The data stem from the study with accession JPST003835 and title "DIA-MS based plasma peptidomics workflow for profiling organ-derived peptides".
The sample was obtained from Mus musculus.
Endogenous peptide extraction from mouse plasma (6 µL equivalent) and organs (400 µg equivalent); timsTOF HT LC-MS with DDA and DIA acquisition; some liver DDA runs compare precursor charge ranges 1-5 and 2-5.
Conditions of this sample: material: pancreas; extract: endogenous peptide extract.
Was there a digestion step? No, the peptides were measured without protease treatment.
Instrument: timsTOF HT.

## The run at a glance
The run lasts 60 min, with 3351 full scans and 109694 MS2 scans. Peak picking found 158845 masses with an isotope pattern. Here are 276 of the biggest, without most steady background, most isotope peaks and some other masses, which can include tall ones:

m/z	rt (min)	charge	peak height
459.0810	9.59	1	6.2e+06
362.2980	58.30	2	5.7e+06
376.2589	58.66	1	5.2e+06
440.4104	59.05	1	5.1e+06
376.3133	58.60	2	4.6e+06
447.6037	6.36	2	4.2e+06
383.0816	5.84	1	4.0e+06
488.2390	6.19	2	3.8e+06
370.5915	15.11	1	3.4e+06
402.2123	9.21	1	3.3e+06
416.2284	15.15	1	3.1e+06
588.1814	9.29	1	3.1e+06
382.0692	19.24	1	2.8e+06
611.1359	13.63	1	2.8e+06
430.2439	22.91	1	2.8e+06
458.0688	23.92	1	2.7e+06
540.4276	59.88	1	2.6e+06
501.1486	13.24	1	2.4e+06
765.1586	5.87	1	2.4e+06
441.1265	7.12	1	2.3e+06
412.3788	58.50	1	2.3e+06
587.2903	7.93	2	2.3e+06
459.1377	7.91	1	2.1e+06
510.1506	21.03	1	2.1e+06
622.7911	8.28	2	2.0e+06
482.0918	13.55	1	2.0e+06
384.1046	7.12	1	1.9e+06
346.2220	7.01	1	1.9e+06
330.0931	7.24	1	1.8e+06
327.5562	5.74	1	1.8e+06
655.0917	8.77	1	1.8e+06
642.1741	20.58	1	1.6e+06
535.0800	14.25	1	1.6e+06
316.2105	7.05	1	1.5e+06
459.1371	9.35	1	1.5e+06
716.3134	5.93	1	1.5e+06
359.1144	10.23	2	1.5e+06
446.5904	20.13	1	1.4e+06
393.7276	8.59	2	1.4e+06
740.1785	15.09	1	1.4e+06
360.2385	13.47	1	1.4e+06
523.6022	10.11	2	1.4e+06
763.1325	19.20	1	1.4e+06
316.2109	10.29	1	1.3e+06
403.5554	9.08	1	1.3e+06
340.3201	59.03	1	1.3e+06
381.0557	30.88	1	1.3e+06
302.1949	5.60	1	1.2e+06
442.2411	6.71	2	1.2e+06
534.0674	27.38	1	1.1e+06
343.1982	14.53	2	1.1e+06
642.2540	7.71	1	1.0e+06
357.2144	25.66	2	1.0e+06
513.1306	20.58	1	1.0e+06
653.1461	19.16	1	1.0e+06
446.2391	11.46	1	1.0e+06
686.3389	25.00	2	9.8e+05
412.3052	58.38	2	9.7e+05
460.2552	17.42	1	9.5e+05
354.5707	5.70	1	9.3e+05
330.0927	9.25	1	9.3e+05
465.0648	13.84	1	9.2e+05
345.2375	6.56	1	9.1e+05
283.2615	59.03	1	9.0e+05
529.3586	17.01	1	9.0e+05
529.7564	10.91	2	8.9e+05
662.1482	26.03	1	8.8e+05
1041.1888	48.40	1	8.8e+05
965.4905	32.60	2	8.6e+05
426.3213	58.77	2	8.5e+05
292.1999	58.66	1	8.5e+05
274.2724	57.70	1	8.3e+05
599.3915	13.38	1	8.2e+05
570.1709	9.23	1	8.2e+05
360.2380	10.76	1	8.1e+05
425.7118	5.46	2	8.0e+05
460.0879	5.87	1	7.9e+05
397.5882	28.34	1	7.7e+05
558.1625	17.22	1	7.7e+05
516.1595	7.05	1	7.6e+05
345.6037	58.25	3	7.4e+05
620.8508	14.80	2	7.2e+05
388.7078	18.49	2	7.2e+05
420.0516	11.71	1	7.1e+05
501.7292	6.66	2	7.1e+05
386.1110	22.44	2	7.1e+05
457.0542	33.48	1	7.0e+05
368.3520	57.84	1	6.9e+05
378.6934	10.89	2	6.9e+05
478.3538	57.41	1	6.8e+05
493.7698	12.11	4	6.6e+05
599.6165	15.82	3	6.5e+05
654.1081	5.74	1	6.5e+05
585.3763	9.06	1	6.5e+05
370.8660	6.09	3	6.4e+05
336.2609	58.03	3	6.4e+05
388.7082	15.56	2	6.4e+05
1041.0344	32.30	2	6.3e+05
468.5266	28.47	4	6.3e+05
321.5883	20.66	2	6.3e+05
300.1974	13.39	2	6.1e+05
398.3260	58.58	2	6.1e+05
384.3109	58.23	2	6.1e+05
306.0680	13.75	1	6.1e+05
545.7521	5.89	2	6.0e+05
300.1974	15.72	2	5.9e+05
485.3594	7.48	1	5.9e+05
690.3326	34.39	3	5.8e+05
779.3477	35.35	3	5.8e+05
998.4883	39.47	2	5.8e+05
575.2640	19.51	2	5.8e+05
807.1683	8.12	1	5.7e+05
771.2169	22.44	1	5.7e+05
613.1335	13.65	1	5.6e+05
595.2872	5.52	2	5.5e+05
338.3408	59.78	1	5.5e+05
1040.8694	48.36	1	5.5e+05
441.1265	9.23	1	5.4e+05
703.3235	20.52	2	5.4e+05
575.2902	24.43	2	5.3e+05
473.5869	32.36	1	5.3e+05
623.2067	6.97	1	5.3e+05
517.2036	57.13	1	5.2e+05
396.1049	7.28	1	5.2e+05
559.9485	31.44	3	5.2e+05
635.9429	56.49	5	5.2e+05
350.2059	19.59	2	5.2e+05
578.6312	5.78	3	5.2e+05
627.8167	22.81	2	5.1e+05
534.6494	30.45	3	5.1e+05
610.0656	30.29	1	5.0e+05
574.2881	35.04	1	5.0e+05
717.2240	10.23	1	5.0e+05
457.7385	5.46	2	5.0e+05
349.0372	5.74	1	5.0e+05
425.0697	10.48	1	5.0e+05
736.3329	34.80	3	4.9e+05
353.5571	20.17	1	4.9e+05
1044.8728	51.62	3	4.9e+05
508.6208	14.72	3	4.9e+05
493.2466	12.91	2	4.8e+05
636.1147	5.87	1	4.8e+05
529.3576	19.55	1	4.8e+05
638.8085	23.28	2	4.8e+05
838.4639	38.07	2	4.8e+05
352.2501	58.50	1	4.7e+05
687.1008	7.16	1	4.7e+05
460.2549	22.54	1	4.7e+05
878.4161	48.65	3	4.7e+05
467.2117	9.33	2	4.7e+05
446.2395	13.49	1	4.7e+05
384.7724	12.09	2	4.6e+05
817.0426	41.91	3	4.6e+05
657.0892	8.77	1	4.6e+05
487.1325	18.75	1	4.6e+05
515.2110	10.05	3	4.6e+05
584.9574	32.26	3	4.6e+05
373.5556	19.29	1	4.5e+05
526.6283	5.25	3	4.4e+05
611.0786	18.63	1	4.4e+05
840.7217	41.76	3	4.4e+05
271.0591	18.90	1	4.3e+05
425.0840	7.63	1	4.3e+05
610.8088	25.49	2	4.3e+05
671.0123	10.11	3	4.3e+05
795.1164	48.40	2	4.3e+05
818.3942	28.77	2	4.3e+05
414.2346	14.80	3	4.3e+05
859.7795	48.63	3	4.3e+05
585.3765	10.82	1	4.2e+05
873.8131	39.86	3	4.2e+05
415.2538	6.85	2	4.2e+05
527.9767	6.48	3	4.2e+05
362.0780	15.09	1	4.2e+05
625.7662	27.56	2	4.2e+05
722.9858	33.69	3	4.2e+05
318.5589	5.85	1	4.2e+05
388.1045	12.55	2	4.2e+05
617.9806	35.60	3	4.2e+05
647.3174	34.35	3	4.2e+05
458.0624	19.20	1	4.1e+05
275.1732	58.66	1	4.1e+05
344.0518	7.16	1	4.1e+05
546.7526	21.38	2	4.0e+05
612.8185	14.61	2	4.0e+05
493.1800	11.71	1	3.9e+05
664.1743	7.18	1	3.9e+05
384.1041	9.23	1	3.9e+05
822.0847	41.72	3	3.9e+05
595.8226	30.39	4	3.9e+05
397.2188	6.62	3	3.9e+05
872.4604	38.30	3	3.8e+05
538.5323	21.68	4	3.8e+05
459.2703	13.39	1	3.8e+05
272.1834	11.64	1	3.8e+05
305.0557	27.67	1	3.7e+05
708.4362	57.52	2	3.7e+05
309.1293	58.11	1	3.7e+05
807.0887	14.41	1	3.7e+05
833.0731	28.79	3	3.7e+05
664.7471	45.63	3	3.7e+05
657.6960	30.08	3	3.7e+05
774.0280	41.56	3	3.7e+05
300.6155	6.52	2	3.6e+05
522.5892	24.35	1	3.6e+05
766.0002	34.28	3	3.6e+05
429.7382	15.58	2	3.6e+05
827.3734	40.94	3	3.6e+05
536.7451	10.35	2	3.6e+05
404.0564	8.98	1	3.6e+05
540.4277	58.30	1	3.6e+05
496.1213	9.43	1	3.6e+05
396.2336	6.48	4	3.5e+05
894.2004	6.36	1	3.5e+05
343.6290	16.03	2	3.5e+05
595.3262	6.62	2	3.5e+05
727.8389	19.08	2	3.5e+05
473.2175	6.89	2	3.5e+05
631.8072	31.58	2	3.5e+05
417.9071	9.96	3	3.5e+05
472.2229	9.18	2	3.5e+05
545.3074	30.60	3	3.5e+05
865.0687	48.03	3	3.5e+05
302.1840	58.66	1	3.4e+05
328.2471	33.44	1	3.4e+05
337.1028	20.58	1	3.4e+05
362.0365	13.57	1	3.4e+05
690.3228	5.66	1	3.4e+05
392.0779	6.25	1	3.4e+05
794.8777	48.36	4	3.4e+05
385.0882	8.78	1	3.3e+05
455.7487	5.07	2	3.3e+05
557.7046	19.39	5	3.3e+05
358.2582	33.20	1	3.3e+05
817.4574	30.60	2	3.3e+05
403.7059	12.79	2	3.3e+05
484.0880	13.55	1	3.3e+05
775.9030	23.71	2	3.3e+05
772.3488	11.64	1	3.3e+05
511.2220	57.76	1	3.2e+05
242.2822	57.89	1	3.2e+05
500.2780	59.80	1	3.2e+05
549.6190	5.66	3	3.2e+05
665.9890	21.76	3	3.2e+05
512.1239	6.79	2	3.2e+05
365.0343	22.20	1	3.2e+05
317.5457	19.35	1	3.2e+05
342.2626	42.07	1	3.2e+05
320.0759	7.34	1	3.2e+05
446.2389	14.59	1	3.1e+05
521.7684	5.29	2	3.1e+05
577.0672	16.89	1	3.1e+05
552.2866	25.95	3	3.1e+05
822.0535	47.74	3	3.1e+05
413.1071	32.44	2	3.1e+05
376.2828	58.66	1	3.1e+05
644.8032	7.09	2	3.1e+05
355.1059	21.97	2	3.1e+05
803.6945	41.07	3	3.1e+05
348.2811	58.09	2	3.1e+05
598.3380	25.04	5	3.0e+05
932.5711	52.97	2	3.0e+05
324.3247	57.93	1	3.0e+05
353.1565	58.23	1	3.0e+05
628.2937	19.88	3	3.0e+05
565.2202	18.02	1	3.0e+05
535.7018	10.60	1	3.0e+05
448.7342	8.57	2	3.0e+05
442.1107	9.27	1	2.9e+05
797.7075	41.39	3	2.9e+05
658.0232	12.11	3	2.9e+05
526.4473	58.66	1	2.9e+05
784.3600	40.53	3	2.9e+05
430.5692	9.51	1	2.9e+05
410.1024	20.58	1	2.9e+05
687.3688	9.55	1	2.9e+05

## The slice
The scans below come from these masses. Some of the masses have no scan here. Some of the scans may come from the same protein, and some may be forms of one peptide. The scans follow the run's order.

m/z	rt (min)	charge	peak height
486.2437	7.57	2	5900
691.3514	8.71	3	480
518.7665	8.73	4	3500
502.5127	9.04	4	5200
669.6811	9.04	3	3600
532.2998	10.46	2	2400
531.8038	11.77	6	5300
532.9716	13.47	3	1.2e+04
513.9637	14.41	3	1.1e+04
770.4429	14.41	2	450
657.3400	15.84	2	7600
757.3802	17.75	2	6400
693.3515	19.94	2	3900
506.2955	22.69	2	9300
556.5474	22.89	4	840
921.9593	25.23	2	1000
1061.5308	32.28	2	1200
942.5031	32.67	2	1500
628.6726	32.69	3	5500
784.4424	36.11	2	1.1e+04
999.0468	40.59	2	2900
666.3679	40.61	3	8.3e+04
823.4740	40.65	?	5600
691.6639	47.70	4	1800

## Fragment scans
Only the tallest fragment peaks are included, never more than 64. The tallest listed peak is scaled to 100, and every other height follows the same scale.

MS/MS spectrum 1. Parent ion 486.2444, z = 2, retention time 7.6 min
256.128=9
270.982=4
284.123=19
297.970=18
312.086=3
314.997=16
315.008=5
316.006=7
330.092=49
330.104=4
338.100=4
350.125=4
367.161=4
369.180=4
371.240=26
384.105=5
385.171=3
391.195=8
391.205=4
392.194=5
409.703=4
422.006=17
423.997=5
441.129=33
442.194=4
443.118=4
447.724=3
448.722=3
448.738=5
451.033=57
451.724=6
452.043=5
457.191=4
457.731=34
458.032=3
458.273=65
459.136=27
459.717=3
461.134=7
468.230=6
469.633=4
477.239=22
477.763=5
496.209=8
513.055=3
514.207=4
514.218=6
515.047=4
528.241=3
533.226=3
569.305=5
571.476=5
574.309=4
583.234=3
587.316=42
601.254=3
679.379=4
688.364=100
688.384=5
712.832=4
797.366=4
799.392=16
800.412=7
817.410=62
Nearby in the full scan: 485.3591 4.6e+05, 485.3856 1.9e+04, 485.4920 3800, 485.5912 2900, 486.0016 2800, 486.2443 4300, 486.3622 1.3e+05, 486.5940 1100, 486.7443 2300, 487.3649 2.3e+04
Likeliest peptide: GPETESPVR, 99%
Source protein: Peptidyl-prolyl cis-trans isomerase FKBP11 (Fkbp11, Q9D1M7)
Assigned peaks:
371.240: y3
458.273: y4
587.316: y5
688.364: y6
817.410: y7
457.731: y8 2+
284.123: b3
385.171: b4
514.218: b5
601.254: b6
797.366: b8
569.305: y5-H2O
799.392: y7-H2O
448.722: y8-H2O 2+
367.161: b4-H2O
496.209: b5-H2O
583.234: b6-H2O
256.128: a3
477.239: precursor-H2O 2+
457.191: internal PETE

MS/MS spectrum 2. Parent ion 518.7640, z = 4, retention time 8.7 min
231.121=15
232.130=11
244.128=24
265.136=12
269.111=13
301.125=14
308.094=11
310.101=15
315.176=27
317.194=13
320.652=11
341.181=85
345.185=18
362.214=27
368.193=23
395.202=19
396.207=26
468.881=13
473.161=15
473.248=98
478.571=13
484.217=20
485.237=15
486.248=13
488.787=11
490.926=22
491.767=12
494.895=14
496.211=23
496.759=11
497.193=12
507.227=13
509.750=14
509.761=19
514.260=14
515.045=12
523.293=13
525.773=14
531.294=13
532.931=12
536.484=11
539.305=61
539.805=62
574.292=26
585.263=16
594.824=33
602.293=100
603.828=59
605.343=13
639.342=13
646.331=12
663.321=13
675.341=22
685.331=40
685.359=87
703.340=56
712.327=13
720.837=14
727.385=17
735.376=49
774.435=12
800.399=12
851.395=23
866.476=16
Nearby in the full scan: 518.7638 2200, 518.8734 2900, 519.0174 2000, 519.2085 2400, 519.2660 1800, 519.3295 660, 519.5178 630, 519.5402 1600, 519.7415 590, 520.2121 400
Likeliest peptide: TRSQETYETLKHEKPPQ, 99%
Source protein: High affinity immunoglobulin epsilon receptor subunit gamma (Fcer1g, P20491)
Assigned peaks:
244.128: y2
341.181: y3
735.376: y6
368.193: y6 2+
488.787: y8 2+
539.305: y9 2+
603.828: y10 2+
685.359: y11 2+
490.926: y12 3+
800.399: y13 2+
345.185: b3
473.248: b4
602.293: b5
703.340: b6
594.824: y10-H2O 2+
585.263: b5-NH3
685.331: b6-H2O
317.194: a3
574.292: a5
675.341: a6
514.260: precursor-H2O 4+
395.202: internal KHE
539.805: y9 2+ M+1

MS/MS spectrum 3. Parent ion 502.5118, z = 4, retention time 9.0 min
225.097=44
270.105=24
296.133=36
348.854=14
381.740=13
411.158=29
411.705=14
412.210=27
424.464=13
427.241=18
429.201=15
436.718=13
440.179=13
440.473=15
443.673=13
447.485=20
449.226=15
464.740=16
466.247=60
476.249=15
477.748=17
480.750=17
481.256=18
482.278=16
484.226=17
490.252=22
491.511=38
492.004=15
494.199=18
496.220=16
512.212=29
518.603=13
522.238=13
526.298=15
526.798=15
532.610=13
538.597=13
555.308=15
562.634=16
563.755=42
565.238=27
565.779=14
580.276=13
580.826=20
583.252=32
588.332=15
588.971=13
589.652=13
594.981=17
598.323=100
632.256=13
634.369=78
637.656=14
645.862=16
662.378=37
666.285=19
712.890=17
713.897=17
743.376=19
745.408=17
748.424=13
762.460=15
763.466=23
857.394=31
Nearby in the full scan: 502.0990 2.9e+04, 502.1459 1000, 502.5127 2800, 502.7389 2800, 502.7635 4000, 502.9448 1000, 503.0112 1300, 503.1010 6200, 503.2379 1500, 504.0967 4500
Likeliest peptide: SHADTATKSGSTTKNRFVV, 99%
Source protein: Eukaryotic translation initiation factor 4E (Eif4e, P63073)
Assigned peaks:
634.369: y5
762.460: y6
381.740: y6 2+
526.298: y9 2+
598.323: y11 2+
662.378: y12 2+
712.890: y13 2+
748.424: y14 2+
594.981: y17 3+
480.750: y18 4+
225.097: b2
296.133: b3
411.158: b4
512.212: b5
583.252: b6
522.238: b11 2+
494.199: b5-H2O
565.238: b6-H2O
666.285: b7-H2O
563.755: b12-H2O 2+
526.798: y9 2+ M+1

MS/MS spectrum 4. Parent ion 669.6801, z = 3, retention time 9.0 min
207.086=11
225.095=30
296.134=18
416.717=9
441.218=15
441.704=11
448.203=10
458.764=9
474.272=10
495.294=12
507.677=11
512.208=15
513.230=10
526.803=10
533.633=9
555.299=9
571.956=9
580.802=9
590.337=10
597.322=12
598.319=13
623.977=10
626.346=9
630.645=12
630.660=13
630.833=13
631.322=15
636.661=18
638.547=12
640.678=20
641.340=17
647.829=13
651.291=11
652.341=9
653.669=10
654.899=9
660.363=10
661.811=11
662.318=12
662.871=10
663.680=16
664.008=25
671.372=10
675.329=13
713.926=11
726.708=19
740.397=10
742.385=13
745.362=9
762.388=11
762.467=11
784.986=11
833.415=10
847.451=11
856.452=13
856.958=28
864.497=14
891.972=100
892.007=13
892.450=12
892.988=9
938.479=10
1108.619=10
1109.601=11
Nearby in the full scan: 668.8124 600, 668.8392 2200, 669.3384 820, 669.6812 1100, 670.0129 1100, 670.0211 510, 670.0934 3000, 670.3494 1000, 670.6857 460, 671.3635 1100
The same neutral mass as scan 3, at another charge and at about the same time. Shared peaks include scan 3's b2, b3, b5, y6 and y11 2+.
Likeliest peptide: SHADTATKSGSTTKNRFVV, 90%
Source protein: Eukaryotic translation initiation factor 4E (Eif4e, P63073)
Assigned peaks:
762.467: y6
1108.619: y10
598.319: y11 2+
856.452: y16 2+
891.972: y17 2+
225.095: b2
296.134: b3
512.208: b5
474.272: y8-NH3 2+
847.451: y16-H2O 2+
207.086: b2-H2O
441.704: b9-NH3 2+
513.230: b11-H2O 2+
663.680: precursor-H2O 3+
664.008: precursor-NH3 3+

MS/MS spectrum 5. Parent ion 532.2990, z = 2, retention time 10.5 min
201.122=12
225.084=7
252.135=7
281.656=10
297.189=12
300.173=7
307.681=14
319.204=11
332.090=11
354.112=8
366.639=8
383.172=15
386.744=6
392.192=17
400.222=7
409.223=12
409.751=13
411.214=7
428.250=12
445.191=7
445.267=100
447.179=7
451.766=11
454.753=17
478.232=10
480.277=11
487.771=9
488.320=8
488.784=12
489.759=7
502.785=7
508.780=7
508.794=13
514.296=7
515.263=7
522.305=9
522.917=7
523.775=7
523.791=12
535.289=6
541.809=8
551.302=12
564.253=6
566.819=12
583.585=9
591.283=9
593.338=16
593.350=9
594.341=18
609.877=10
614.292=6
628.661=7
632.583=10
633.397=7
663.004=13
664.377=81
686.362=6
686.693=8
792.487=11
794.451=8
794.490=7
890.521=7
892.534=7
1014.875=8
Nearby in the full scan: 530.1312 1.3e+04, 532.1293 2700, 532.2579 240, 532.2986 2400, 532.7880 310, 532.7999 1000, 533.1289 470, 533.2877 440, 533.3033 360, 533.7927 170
Likeliest peptide: SSPKAALRYA, 90%
Assigned peaks:
409.223: y3
522.305: y4
593.338: y5
664.377: y6
792.487: y7
445.267: y8 2+
488.784: y9 2+
400.222: b4
487.771: b9 2+
392.192: y3-NH3
480.277: y9-NH3 2+
794.451: b8-NH3
523.791: precursor-NH3 2+

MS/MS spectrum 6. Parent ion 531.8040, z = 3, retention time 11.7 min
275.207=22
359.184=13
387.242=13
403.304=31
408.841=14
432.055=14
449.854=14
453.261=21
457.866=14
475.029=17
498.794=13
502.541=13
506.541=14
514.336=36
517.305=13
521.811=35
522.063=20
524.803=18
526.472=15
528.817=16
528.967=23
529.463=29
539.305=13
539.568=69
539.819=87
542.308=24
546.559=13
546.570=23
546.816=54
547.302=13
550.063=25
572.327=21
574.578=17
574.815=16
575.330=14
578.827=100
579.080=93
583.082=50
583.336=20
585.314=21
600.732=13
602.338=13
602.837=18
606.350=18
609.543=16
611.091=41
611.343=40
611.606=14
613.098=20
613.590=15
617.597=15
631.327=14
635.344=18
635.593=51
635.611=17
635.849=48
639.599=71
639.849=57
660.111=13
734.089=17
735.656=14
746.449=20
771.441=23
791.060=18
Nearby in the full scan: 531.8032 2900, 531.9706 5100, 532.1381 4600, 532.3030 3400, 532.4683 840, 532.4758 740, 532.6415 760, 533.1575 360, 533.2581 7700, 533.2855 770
Likeliest peptide: no confident match

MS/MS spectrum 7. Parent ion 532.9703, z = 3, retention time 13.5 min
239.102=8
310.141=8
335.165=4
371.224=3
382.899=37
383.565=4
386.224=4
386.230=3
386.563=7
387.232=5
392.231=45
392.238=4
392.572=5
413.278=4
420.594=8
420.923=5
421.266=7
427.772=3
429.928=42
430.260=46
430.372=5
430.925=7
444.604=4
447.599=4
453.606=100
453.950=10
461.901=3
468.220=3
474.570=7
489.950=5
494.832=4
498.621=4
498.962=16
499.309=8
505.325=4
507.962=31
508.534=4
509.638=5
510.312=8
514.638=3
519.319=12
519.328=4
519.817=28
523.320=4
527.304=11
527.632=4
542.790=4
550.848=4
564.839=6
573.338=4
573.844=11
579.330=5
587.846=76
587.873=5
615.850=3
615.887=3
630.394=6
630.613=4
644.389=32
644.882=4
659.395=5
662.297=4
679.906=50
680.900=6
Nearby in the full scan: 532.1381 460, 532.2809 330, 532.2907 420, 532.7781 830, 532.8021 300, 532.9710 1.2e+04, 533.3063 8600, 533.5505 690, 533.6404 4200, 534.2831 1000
Likeliest peptide: EKRRAVIPSHLAYG, 90%
Source protein: Peptidyl-prolyl cis-trans isomerase FKBP11 (Fkbp11, Q9D1M7)
Assigned peaks:
239.102: y2
310.141: y3
519.319: b9 2+
587.846: b10 2+
644.389: b11 2+
679.906: b12 2+
510.312: b9-H2O 2+
579.330: b10-NH3 2+

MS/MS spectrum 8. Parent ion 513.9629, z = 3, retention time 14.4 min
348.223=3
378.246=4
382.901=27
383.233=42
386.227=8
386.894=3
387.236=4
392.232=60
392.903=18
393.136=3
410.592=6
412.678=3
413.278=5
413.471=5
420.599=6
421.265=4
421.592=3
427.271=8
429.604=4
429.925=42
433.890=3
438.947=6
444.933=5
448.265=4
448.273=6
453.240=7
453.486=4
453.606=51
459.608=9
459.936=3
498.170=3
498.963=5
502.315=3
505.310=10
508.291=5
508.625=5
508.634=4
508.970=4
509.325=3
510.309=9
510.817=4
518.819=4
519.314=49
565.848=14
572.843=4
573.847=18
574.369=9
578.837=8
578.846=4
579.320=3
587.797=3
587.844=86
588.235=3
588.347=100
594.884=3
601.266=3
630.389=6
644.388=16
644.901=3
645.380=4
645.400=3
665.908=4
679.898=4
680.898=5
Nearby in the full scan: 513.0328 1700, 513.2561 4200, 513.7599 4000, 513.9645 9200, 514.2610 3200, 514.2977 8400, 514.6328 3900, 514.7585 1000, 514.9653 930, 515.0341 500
Relative to scan 7, this peptide measures about 57.02 Da lighter. Recurring here: that scan's b9 2+, b10 2+, b11 2+ and b12 2+.
Likeliest peptide: EKRRAVIPSHLAY, 80%; anything else, 20%
Source protein: Peptidyl-prolyl cis-trans isomerase FKBP11 (Fkbp11, Q9D1M7), if the peptide is right
Assigned peaks:
427.271: b7 2+
519.314: b9 2+
587.844: b10 2+
644.388: b11 2+
679.898: b12 2+
510.309: b9-H2O 2+
578.837: b10-H2O 2+
508.291: precursor-NH3 3+
508.625: precursor-NH3 3+ M+1
588.347: b10 2+ M+1

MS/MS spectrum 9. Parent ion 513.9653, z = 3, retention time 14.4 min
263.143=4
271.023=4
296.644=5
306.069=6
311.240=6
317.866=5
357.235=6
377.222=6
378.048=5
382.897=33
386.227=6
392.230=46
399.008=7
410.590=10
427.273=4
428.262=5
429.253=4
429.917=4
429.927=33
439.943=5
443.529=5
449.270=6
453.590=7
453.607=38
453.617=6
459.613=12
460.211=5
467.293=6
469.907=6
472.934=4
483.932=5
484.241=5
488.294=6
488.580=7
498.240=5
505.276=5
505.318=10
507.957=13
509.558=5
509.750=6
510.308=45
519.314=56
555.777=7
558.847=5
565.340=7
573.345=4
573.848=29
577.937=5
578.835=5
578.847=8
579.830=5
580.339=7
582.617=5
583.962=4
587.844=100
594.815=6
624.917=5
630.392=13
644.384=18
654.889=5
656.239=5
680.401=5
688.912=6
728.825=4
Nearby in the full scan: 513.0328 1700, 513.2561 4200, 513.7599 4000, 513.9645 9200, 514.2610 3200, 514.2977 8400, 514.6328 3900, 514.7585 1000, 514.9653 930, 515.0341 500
Compared with scan 7, the neutral mass is about 57.01 Da lighter. Recurring here: scan 7's b9 2+, b10 2+ and b11 2+.
Likeliest peptide: EKRRAVIPSHLAY, 85%; anything else, 15%
Source protein: Peptidyl-prolyl cis-trans isomerase FKBP11 (Fkbp11, Q9D1M7)
Assigned peaks:
427.273: b7 2+
519.314: b9 2+
587.844: b10 2+
644.384: b11 2+
467.293: b8-NH3 2+
510.308: b9-H2O 2+
578.835: b10-H2O 2+
507.957: precursor-H2O 3+

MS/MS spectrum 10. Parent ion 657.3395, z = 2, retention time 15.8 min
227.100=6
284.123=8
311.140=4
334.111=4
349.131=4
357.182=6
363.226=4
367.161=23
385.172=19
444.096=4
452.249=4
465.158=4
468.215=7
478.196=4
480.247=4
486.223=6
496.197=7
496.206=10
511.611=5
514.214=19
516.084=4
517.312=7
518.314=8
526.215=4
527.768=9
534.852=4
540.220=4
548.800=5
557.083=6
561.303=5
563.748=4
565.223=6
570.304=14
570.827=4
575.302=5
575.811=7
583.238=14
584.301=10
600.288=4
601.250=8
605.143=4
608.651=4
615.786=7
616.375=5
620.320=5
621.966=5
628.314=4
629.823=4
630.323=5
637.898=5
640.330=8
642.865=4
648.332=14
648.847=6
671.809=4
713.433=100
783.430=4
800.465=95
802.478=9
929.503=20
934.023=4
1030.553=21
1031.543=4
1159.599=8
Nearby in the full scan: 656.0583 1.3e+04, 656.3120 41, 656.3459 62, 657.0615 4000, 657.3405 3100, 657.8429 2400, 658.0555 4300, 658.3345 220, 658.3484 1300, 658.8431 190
Compared with scan 1, this peptide measures about 342.19 Da heavier. Shared peaks include that scan's b3, b4, b5 and b6. Shifted by that mass: scan 1's y3 to 713.433 (y6 here), y4 to 800.465 (y7 here), y5 to 929.503 (y8 here), y6 to 1030.553 (y9 here), y7 to 1159.599 (y10 here).
Likeliest peptide: GPETESPVRTLQ, 99%
Source protein: Peptidyl-prolyl cis-trans isomerase FKBP11 (Fkbp11, Q9D1M7)
Assigned peaks:
517.312: y4
616.375: y5
713.433: y6
800.465: y7
929.503: y8
1030.553: y9
1159.599: y10
284.123: b3
385.172: b4
514.214: b5
601.250: b6
527.768: b10 2+
584.301: b11 2+
783.430: y7-NH3
620.320: y11-NH3 2+
367.161: b4-H2O
496.206: b5-H2O
583.238: b6-H2O
575.302: b11-H2O 2+
486.223: a5
648.332: precursor-H2O 2+
227.100: internal PE

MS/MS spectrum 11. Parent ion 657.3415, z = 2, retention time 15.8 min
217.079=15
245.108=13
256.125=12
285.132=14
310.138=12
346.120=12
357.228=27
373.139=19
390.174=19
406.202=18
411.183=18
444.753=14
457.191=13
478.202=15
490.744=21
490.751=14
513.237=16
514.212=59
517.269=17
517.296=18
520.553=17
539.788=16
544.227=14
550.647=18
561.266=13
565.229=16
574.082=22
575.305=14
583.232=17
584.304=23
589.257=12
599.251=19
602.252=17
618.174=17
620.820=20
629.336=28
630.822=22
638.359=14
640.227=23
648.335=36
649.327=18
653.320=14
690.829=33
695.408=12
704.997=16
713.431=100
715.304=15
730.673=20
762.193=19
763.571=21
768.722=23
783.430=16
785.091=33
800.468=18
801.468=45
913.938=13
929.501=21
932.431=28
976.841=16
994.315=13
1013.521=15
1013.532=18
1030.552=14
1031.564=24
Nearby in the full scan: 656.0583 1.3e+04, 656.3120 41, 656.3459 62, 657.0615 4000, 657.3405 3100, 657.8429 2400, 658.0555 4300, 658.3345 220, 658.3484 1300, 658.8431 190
Same precursor as scan 10 and at about the same time. The peaks in common include scan 10's b5, b11 2+, y6, y7, y8 and y9.
Likeliest peptide: GPETESPVRTLQ, 90%
Source protein: Peptidyl-prolyl cis-trans isomerase FKBP11 (Fkbp11, Q9D1M7)
Assigned peaks:
713.431: y6
800.468: y7
929.501: y8
1030.552: y9
514.212: b5
584.304: b11 2+
695.408: y6-H2O
783.430: y7-NH3
1013.521: y9-NH3
583.232: b6-H2O
575.305: b11-H2O 2+
256.125: a3
648.335: precursor-H2O 2+
457.191: internal PETE
544.227: internal PETES

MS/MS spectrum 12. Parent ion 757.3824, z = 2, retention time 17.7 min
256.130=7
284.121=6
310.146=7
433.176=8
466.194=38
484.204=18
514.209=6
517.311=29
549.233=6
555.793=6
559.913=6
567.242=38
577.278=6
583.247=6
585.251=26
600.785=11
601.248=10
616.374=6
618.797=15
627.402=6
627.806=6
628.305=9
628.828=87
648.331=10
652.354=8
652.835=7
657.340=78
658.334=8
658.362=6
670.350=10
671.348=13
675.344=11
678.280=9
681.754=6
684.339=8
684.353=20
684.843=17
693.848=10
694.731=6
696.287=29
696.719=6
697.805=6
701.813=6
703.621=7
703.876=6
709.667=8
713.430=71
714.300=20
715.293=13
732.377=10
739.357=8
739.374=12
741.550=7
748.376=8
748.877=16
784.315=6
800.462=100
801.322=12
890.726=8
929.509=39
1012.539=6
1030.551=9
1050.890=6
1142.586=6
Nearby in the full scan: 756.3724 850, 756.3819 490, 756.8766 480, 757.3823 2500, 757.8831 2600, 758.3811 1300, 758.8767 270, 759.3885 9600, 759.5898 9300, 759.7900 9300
Against scan 11, the neutral mass is about 200.08 Da heavier. Shared peaks include that scan's y6, y7, y8 and y9. Shifted by that mass, divided by the ion's charge: scan 11's b5 to 714.300 (b7 here), b11 2+ to 684.339 (b13 2+ here).
Likeliest peptide: EAGPETESPVRTLQ, 99%
Source protein: Peptidyl-prolyl cis-trans isomerase FKBP11 (Fkbp11, Q9D1M7)
Assigned peaks:
517.311: y4
616.374: y5
713.430: y6
800.462: y7
929.509: y8
1030.551: y9
628.828: y11 2+
657.340: y12 2+
484.204: b5
585.251: b6
714.300: b7
801.322: b8
577.278: b11 2+
627.806: b12 2+
684.339: b13 2+
1012.539: y9-H2O
1142.586: y10-NH3
648.331: y12-H2O 2+
466.194: b5-H2O
567.242: b6-H2O
696.287: b7-H2O
618.797: b12-H2O 2+
675.344: b13-H2O 2+
748.376: precursor-H2O 2+
748.877: precursor-NH3 2+
628.305: b12 2+ M+1

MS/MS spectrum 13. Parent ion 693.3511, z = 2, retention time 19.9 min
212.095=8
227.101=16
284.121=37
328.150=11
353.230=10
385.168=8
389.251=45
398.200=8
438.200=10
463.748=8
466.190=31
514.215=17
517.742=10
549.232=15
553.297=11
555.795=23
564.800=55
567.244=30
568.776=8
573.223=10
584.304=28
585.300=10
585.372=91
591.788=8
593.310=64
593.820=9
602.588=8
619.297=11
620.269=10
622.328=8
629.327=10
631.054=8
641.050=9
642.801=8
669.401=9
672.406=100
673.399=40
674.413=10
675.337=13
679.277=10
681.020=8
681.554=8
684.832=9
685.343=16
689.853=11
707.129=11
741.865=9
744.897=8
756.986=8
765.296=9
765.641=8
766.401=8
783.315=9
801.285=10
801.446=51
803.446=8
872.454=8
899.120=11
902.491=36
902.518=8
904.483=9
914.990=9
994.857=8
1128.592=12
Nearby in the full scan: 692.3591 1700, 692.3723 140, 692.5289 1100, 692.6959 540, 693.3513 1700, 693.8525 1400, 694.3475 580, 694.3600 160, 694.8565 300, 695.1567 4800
Compared with scan 12, this peptide measures about 128.06 Da lighter. Shifted by that mass: scan 12's y4 to 389.251 (y3 here), y6 to 585.372 (y5 here), y7 to 672.406 (y6 here), y8 to 801.446 (y7 here), y9 to 902.491 (y8 here).
Likeliest peptide: EAGPETESPVRTL, 99%
Source protein: Peptidyl-prolyl cis-trans isomerase FKBP11 (Fkbp11, Q9D1M7)
Assigned peaks:
389.251: y3
585.372: y5
672.406: y6
801.446: y7
902.491: y8
1128.592: y10
564.800: y10 2+
593.310: y11 2+
555.795: y10-H2O 2+
584.304: y11-H2O 2+
466.190: b5-H2O
567.244: b6-H2O
783.315: b8-H2O
684.832: precursor-NH3 2+
227.101: internal PE
328.150: internal PET
353.230: internal PVR

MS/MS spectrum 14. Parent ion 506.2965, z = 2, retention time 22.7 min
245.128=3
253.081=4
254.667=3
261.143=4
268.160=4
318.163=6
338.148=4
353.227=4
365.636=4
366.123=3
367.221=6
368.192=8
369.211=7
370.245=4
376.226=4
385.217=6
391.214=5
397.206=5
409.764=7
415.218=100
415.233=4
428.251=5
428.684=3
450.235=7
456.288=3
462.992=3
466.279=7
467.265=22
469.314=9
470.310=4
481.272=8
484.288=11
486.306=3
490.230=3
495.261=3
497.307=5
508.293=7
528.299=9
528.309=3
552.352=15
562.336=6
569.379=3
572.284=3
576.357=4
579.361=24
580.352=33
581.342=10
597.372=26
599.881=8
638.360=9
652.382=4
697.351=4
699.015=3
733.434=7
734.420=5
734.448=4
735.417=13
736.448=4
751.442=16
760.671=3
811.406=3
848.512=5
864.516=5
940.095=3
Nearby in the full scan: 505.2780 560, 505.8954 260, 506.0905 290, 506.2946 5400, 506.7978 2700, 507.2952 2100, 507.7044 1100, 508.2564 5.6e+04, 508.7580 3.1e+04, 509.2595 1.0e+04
Likeliest peptide: QKQVIPGLE, 95%
Source protein: Peptidyl-prolyl cis-trans isomerase FKBP11 (Fkbp11, Q9D1M7)
Assigned peaks:
261.143: y2
318.163: y3
415.218: y4
528.299: y5
385.217: b3
484.288: b4
597.372: b5
751.442: b7
376.226: b7 2+
864.516: b8
397.206: y4-H2O
368.192: b3-NH3
466.279: b4-H2O
467.265: b4-NH3
579.361: b5-H2O
580.352: b5-NH3
733.434: b7-H2O
734.420: b7-NH3
367.221: b7-H2O 2+
456.288: a4
469.314: internal KQVI

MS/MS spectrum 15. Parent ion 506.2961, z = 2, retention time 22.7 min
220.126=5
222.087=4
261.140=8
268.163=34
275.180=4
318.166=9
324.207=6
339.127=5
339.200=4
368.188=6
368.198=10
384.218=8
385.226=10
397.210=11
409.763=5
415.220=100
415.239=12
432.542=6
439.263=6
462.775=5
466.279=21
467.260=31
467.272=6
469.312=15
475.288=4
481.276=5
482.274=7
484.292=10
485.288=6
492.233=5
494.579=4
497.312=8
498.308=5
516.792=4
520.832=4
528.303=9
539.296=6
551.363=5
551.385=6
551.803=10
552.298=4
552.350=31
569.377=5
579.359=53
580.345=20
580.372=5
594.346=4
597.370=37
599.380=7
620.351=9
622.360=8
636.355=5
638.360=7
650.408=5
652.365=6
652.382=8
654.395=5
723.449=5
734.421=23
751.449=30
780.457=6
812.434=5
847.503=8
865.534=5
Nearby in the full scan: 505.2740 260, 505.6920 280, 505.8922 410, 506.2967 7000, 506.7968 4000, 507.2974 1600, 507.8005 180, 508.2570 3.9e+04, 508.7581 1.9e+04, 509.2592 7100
The same precursor as scan 14 and at about the same time. The peaks in common include scan 14's b3, b4, b5, b7, y2, y3, y4 and y5.
Likeliest peptide: QKQVIPGLE, 95%
Source protein: Peptidyl-prolyl cis-trans isomerase FKBP11 (Fkbp11, Q9D1M7)
Assigned peaks:
261.140: y2
318.166: y3
415.220: y4
528.303: y5
385.226: b3
484.292: b4
597.370: b5
751.449: b7
397.210: y4-H2O
368.188: b3-NH3
466.279: b4-H2O
467.260: b4-NH3
579.359: b5-H2O
580.345: b5-NH3
339.200: b6-NH3 2+
734.421: b7-NH3
847.503: b8-NH3
569.377: a5
723.449: a7
469.312: internal KQVI

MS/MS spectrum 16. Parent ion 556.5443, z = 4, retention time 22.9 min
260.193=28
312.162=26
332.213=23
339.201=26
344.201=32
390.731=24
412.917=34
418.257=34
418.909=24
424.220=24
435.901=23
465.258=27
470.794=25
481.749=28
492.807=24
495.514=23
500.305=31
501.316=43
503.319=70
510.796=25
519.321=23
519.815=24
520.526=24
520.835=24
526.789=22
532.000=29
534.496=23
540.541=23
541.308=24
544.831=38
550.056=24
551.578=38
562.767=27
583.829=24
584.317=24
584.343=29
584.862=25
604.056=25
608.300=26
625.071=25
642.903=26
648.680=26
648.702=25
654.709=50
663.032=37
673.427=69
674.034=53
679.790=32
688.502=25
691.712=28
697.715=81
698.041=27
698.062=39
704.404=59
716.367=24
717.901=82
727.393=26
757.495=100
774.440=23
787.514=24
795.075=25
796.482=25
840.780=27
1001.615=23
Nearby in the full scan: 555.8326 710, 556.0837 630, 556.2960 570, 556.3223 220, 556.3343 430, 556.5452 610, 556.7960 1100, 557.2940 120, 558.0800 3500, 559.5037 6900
Likeliest peptide: SQLYQLPDEESLFAVSGVKL, 60%; anything else, 40%
Source protein: Cyclin-dependent kinase 15 (Cdk15, Q3V3A1), if the peptide is right
Assigned peaks:
260.193: y2
503.319: y5
673.427: y7
716.367: b6-NH3

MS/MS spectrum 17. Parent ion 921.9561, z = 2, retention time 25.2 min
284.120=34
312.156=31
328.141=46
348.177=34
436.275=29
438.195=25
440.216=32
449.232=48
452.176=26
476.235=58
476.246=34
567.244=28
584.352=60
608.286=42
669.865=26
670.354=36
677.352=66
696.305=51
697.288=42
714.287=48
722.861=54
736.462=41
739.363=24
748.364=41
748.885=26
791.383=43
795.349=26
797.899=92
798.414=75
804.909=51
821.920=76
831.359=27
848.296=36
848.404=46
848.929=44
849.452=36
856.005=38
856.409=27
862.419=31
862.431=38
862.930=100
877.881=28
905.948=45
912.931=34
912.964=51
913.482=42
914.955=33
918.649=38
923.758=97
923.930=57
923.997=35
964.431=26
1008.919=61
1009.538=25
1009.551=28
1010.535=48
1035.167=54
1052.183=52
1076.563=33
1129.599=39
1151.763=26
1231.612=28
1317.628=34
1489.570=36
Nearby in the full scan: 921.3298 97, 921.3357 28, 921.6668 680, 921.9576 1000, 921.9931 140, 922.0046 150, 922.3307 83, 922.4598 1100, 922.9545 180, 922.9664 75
Compared with scan 12, the neutral mass is about 329.15 Da heavier. Shared peaks include scan 12's b7. Moved by the same mass, divided by the ion's charge: scan 12's y7 to 1129.599 (y10 here), y12 2+ to 821.920 (y15 2+ here).
Likeliest peptide: EAGPETESPVRTLQVET, 90%
Source protein: Peptidyl-prolyl cis-trans isomerase FKBP11 (Fkbp11, Q9D1M7)
Assigned peaks:
348.177: y3
476.235: y4
1129.599: y10
821.920: y15 2+
714.287: b7
748.364: b14 2+
797.899: b15 2+
862.431: b16 2+
848.929: y16-NH3 2+
567.244: b6-H2O
739.363: b14-H2O 2+
912.964: precursor-H2O 2+
284.120: internal GPE

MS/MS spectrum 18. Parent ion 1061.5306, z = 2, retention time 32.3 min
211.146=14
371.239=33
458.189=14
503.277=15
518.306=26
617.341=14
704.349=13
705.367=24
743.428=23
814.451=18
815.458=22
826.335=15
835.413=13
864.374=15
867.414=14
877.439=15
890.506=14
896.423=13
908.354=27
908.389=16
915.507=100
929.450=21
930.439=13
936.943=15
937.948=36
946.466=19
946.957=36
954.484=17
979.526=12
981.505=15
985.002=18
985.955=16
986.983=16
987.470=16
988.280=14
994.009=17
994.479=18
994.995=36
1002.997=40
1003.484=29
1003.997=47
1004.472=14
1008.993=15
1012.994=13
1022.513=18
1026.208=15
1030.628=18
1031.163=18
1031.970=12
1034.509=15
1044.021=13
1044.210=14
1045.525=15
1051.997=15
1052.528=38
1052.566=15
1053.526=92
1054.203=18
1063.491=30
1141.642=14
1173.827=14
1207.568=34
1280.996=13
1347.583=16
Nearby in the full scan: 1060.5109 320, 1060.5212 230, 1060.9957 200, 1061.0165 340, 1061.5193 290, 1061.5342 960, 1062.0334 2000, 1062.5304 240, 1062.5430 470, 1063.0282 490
Likeliest peptide: TLRFPQATPQYDSNNGTLV, 99%
Source protein: Uncharacterized protein C11orf52 homolog (Q9D8L0)
Assigned peaks:
503.277: y5
704.349: y7
1207.568: y11
954.484: y17 2+
371.239: b3
518.306: b4
743.428: b6
814.451: b7
915.507: b8
867.414: b15 2+
946.466: b17 2+
1002.997: b18 2+
937.948: b17-NH3 2+
994.479: b18-NH3 2+
1052.528: precursor-H2O 2+

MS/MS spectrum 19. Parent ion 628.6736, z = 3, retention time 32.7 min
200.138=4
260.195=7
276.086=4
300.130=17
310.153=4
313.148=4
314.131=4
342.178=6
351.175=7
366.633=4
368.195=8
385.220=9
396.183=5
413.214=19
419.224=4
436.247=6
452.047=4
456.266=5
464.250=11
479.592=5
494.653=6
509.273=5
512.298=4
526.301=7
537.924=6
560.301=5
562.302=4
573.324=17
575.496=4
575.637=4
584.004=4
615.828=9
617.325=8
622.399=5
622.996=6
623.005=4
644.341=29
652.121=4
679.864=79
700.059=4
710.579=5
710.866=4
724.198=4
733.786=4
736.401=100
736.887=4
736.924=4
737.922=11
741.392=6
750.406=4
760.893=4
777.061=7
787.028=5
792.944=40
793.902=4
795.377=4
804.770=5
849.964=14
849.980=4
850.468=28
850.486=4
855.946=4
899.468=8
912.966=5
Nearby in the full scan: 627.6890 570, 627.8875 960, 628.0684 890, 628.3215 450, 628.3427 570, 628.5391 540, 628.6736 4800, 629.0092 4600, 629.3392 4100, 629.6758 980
Likeliest peptide: ANNLLAGLRGEAMPSELK, 90%
Source protein: Glyoxylate reductase/hydroxypyruvate reductase (Grhpr, Q91Z53)
Assigned peaks:
260.195: y2
573.324: y5
615.828: y11 2+
644.341: y12 2+
679.864: y13 2+
736.401: y14 2+
792.944: y15 2+
849.964: y16 2+
300.130: b3
413.214: b4
526.301: b5
509.273: b5-NH3
385.220: a4
622.996: precursor-NH3 3+
342.178: internal NNL
850.468: y16 2+ M+1

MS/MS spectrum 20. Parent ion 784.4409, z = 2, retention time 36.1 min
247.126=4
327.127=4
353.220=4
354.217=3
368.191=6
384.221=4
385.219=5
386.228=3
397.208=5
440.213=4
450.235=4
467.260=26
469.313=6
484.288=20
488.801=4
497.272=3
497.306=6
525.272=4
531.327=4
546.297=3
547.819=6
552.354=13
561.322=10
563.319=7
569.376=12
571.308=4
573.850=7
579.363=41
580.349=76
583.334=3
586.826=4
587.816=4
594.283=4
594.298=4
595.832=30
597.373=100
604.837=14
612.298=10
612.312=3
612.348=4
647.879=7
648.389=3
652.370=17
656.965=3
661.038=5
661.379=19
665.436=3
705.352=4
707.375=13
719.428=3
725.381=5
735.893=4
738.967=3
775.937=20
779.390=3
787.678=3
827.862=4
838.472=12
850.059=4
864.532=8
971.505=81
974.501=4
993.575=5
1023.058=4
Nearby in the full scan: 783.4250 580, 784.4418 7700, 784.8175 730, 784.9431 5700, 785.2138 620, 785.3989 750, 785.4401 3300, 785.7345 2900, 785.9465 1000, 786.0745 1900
Against scan 14, the neutral mass is about 556.29 Da heavier. Shared peaks include scan 14's b3, b4, b5 and b8. Shifted by that mass: scan 14's y4 to 971.505 (y9 here).
Likeliest peptide: QKQVIPGLEQSLLD, 99%
Source protein: Peptidyl-prolyl cis-trans isomerase FKBP11 (Fkbp11, Q9D1M7)
Assigned peaks:
971.505: y9
385.219: b3
484.288: b4
597.373: b5
864.532: b8
993.575: b9
561.322: b10 2+
604.837: b11 2+
661.379: b12 2+
368.191: b3-NH3
467.260: b4-NH3
579.363: b5-H2O
580.349: b5-NH3
595.832: b11-H2O 2+
652.370: b12-H2O 2+
569.376: a5
397.208: internal PGLE
469.313: internal KQVI
612.298: internal PGLEQS

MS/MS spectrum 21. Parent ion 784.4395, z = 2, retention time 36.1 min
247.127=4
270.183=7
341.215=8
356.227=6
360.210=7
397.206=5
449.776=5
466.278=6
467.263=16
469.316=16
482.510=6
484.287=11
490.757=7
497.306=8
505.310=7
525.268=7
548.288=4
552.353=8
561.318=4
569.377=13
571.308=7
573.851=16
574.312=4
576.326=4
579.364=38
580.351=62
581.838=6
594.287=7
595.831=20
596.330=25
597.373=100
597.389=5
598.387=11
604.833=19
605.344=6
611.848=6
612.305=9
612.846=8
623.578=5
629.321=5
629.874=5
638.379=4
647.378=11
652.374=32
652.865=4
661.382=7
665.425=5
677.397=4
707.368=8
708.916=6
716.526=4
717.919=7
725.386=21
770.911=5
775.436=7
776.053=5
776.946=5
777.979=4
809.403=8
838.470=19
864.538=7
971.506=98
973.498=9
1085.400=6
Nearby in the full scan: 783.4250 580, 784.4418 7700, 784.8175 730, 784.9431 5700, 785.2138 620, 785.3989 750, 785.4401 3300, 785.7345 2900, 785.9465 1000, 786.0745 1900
The same precursor as scan 20 and at about the same time. Recurring here: that scan's b4, b5, b8, b10 2+, b11 2+, b12 2+ and y9.
Likeliest peptide: QKQVIPGLEQSLLD, 99%
Source protein: Peptidyl-prolyl cis-trans isomerase FKBP11 (Fkbp11, Q9D1M7)
Assigned peaks:
247.127: y2
360.210: y3
971.506: y9
484.287: b4
597.373: b5
864.538: b8
561.318: b10 2+
604.833: b11 2+
661.382: b12 2+
717.919: b13 2+
466.278: b4-H2O
467.263: b4-NH3
579.364: b5-H2O
580.351: b5-NH3
677.397: b6-NH3
595.831: b11-H2O 2+
596.330: b11-NH3 2+
652.374: b12-H2O 2+
652.865: b12-NH3 2+
708.916: b13-H2O 2+
569.377: a5
775.436: precursor-H2O 2+
341.215: internal QVI
356.227: internal KQV
397.206: internal PGLE
469.316: internal KQVI
525.268: internal PGLEQ

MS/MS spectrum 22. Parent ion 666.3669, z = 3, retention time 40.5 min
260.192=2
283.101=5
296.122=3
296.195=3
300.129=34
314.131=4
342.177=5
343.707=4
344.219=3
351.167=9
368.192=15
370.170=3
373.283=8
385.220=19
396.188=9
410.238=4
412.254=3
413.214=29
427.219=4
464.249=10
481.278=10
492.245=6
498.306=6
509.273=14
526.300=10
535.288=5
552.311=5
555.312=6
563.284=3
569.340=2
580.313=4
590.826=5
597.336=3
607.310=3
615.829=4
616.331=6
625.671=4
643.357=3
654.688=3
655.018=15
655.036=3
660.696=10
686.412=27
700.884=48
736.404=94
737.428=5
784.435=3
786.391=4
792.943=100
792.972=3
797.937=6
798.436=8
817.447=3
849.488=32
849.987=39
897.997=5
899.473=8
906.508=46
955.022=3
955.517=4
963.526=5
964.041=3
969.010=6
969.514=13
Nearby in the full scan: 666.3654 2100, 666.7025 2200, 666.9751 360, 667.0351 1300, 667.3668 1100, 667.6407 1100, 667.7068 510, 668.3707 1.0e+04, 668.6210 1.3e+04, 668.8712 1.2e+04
Compared with scan 19, this peptide measures about 113.08 Da heavier. Recurring here: that scan's b3, b4 and b5. Moved by the same mass, divided by the ion's charge: scan 19's y2 to 373.283 (y3 here), y5 to 686.412 (y6 here), y12 2+ to 700.884 (y13 2+ here), y13 2+ to 736.404 (y14 2+ here), y14 2+ to 792.943 (y15 2+ here).
Likeliest peptide: ANNLLAGLRGEAMPSELKL, 99%
Source protein: Glyoxylate reductase/hydroxypyruvate reductase (Grhpr, Q91Z53)
Assigned peaks:
260.192: y2
373.283: y3
686.412: y6
343.707: y6 2+
817.447: y7
509.273: y9 2+
615.829: y11 2+
700.884: y13 2+
736.404: y14 2+
792.943: y15 2+
849.488: y16 2+
906.508: y17 2+
963.526: y18 2+
300.129: b3
413.214: b4
526.300: b5
597.336: b6
555.312: b11 2+
590.826: b12 2+
607.310: y11-NH3 2+
784.435: y15-NH3 2+
897.997: y17-NH3 2+
955.022: y18-NH3 2+
283.101: b3-NH3
396.188: b4-NH3
580.313: b6-NH3
385.220: a4
498.306: a5
569.340: a6
660.696: precursor-NH3 3+
342.177: internal NNL
412.254: internal NLLA
427.219: internal PSEL
849.987: y16 2+ M+1
955.517: y18-NH3 2+ M+1

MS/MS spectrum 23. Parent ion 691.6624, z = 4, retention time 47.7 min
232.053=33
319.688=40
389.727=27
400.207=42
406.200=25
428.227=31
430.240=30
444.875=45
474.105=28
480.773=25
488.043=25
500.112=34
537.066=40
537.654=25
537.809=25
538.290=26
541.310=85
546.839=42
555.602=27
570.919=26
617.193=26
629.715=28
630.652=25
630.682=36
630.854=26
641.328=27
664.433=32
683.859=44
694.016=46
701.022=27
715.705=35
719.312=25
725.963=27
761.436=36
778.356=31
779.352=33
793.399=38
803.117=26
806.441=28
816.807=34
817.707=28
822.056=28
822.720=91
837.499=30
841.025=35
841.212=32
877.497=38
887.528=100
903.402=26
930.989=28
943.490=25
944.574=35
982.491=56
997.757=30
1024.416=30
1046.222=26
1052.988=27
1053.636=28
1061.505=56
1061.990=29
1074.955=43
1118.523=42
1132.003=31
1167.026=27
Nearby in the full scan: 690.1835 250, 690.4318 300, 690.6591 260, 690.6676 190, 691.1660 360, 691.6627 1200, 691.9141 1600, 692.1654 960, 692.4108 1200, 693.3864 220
Likeliest peptide: [Acetyl]-AASRLPPAALTLKQFMRRQQVLLL, 90%
Source protein: LYR motif-containing protein 2 (Lyrm2, Q8R033)
Assigned peaks:
887.528: y14 2+
629.715: y15 3+
428.227: b4
541.310: b5
319.688: b6 2+
806.441: b8
877.497: b9
430.240: b9-H2O 2+
537.809: b11-NH3 2+

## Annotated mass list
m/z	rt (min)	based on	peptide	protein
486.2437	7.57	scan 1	GPETESPVR	Fkbp11
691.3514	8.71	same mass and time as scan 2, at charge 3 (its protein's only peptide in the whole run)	TRSQETYETLKHEKPPQ	Fcer1g (rests on one peptide)
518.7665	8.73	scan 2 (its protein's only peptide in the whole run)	TRSQETYETLKHEKPPQ	Fcer1g (rests on one peptide)
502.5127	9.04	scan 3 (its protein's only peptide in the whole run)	SHADTATKSGSTTKNRFVV	Eif4e (rests on one peptide)
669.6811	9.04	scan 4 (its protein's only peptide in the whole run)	SHADTATKSGSTTKNRFVV	Eif4e (rests on one peptide)
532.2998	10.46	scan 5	SSPKAALRYA	-
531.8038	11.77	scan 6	no label	-
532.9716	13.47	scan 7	EKRRAVIPSHLAYG	Fkbp11
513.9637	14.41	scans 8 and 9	EKRRAVIPSHLAY	Fkbp11
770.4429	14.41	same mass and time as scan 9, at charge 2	EKRRAVIPSHLAY	Fkbp11
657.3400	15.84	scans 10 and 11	GPETESPVRTLQ	Fkbp11
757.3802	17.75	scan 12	EAGPETESPVRTLQ	Fkbp11
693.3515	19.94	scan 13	EAGPETESPVRTL	Fkbp11
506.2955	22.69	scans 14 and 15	QKQVIPGLE	Fkbp11
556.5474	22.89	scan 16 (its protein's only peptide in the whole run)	SQLYQLPDEESLFAVSGVKL (uncertain)	Cdk15, if the peptide is right (rests on one peptide)
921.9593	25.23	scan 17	EAGPETESPVRTLQVET	Fkbp11
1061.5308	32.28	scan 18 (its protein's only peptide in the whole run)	TLRFPQATPQYDSNNGTLV	Uncharacterized protein C11orf52 homolog (Q9D8L0) (rests on one peptide)
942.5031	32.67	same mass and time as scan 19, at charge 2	ANNLLAGLRGEAMPSELK	Grhpr
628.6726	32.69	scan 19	ANNLLAGLRGEAMPSELK	Grhpr
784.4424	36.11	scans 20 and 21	QKQVIPGLEQSLLD	Fkbp11
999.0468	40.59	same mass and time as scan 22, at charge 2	ANNLLAGLRGEAMPSELKL	Grhpr
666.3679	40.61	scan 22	ANNLLAGLRGEAMPSELKL	Grhpr
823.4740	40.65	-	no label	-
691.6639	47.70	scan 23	[Acetyl]-AASRLPPAALTLKQFMRRQQVLLL	Lyrm2

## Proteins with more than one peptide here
- Scans 1, 7, 9, 10, 11, 12, 13, 14, 15, 17, 20 and 21: 9 peptides of Peptidyl-prolyl cis-trans isomerase FKBP11 (Fkbp11, Q9D1M7). These scans cover residues 26-42, 89-102 and 107-120 of its 201 residues. Scan 8 may belong here too.
- Scans 19 and 22: 2 peptides of Glyoxylate reductase/hydroxypyruvate reductase (Grhpr, Q91Z53). These scans cover residues 310-328 of its 328 residues.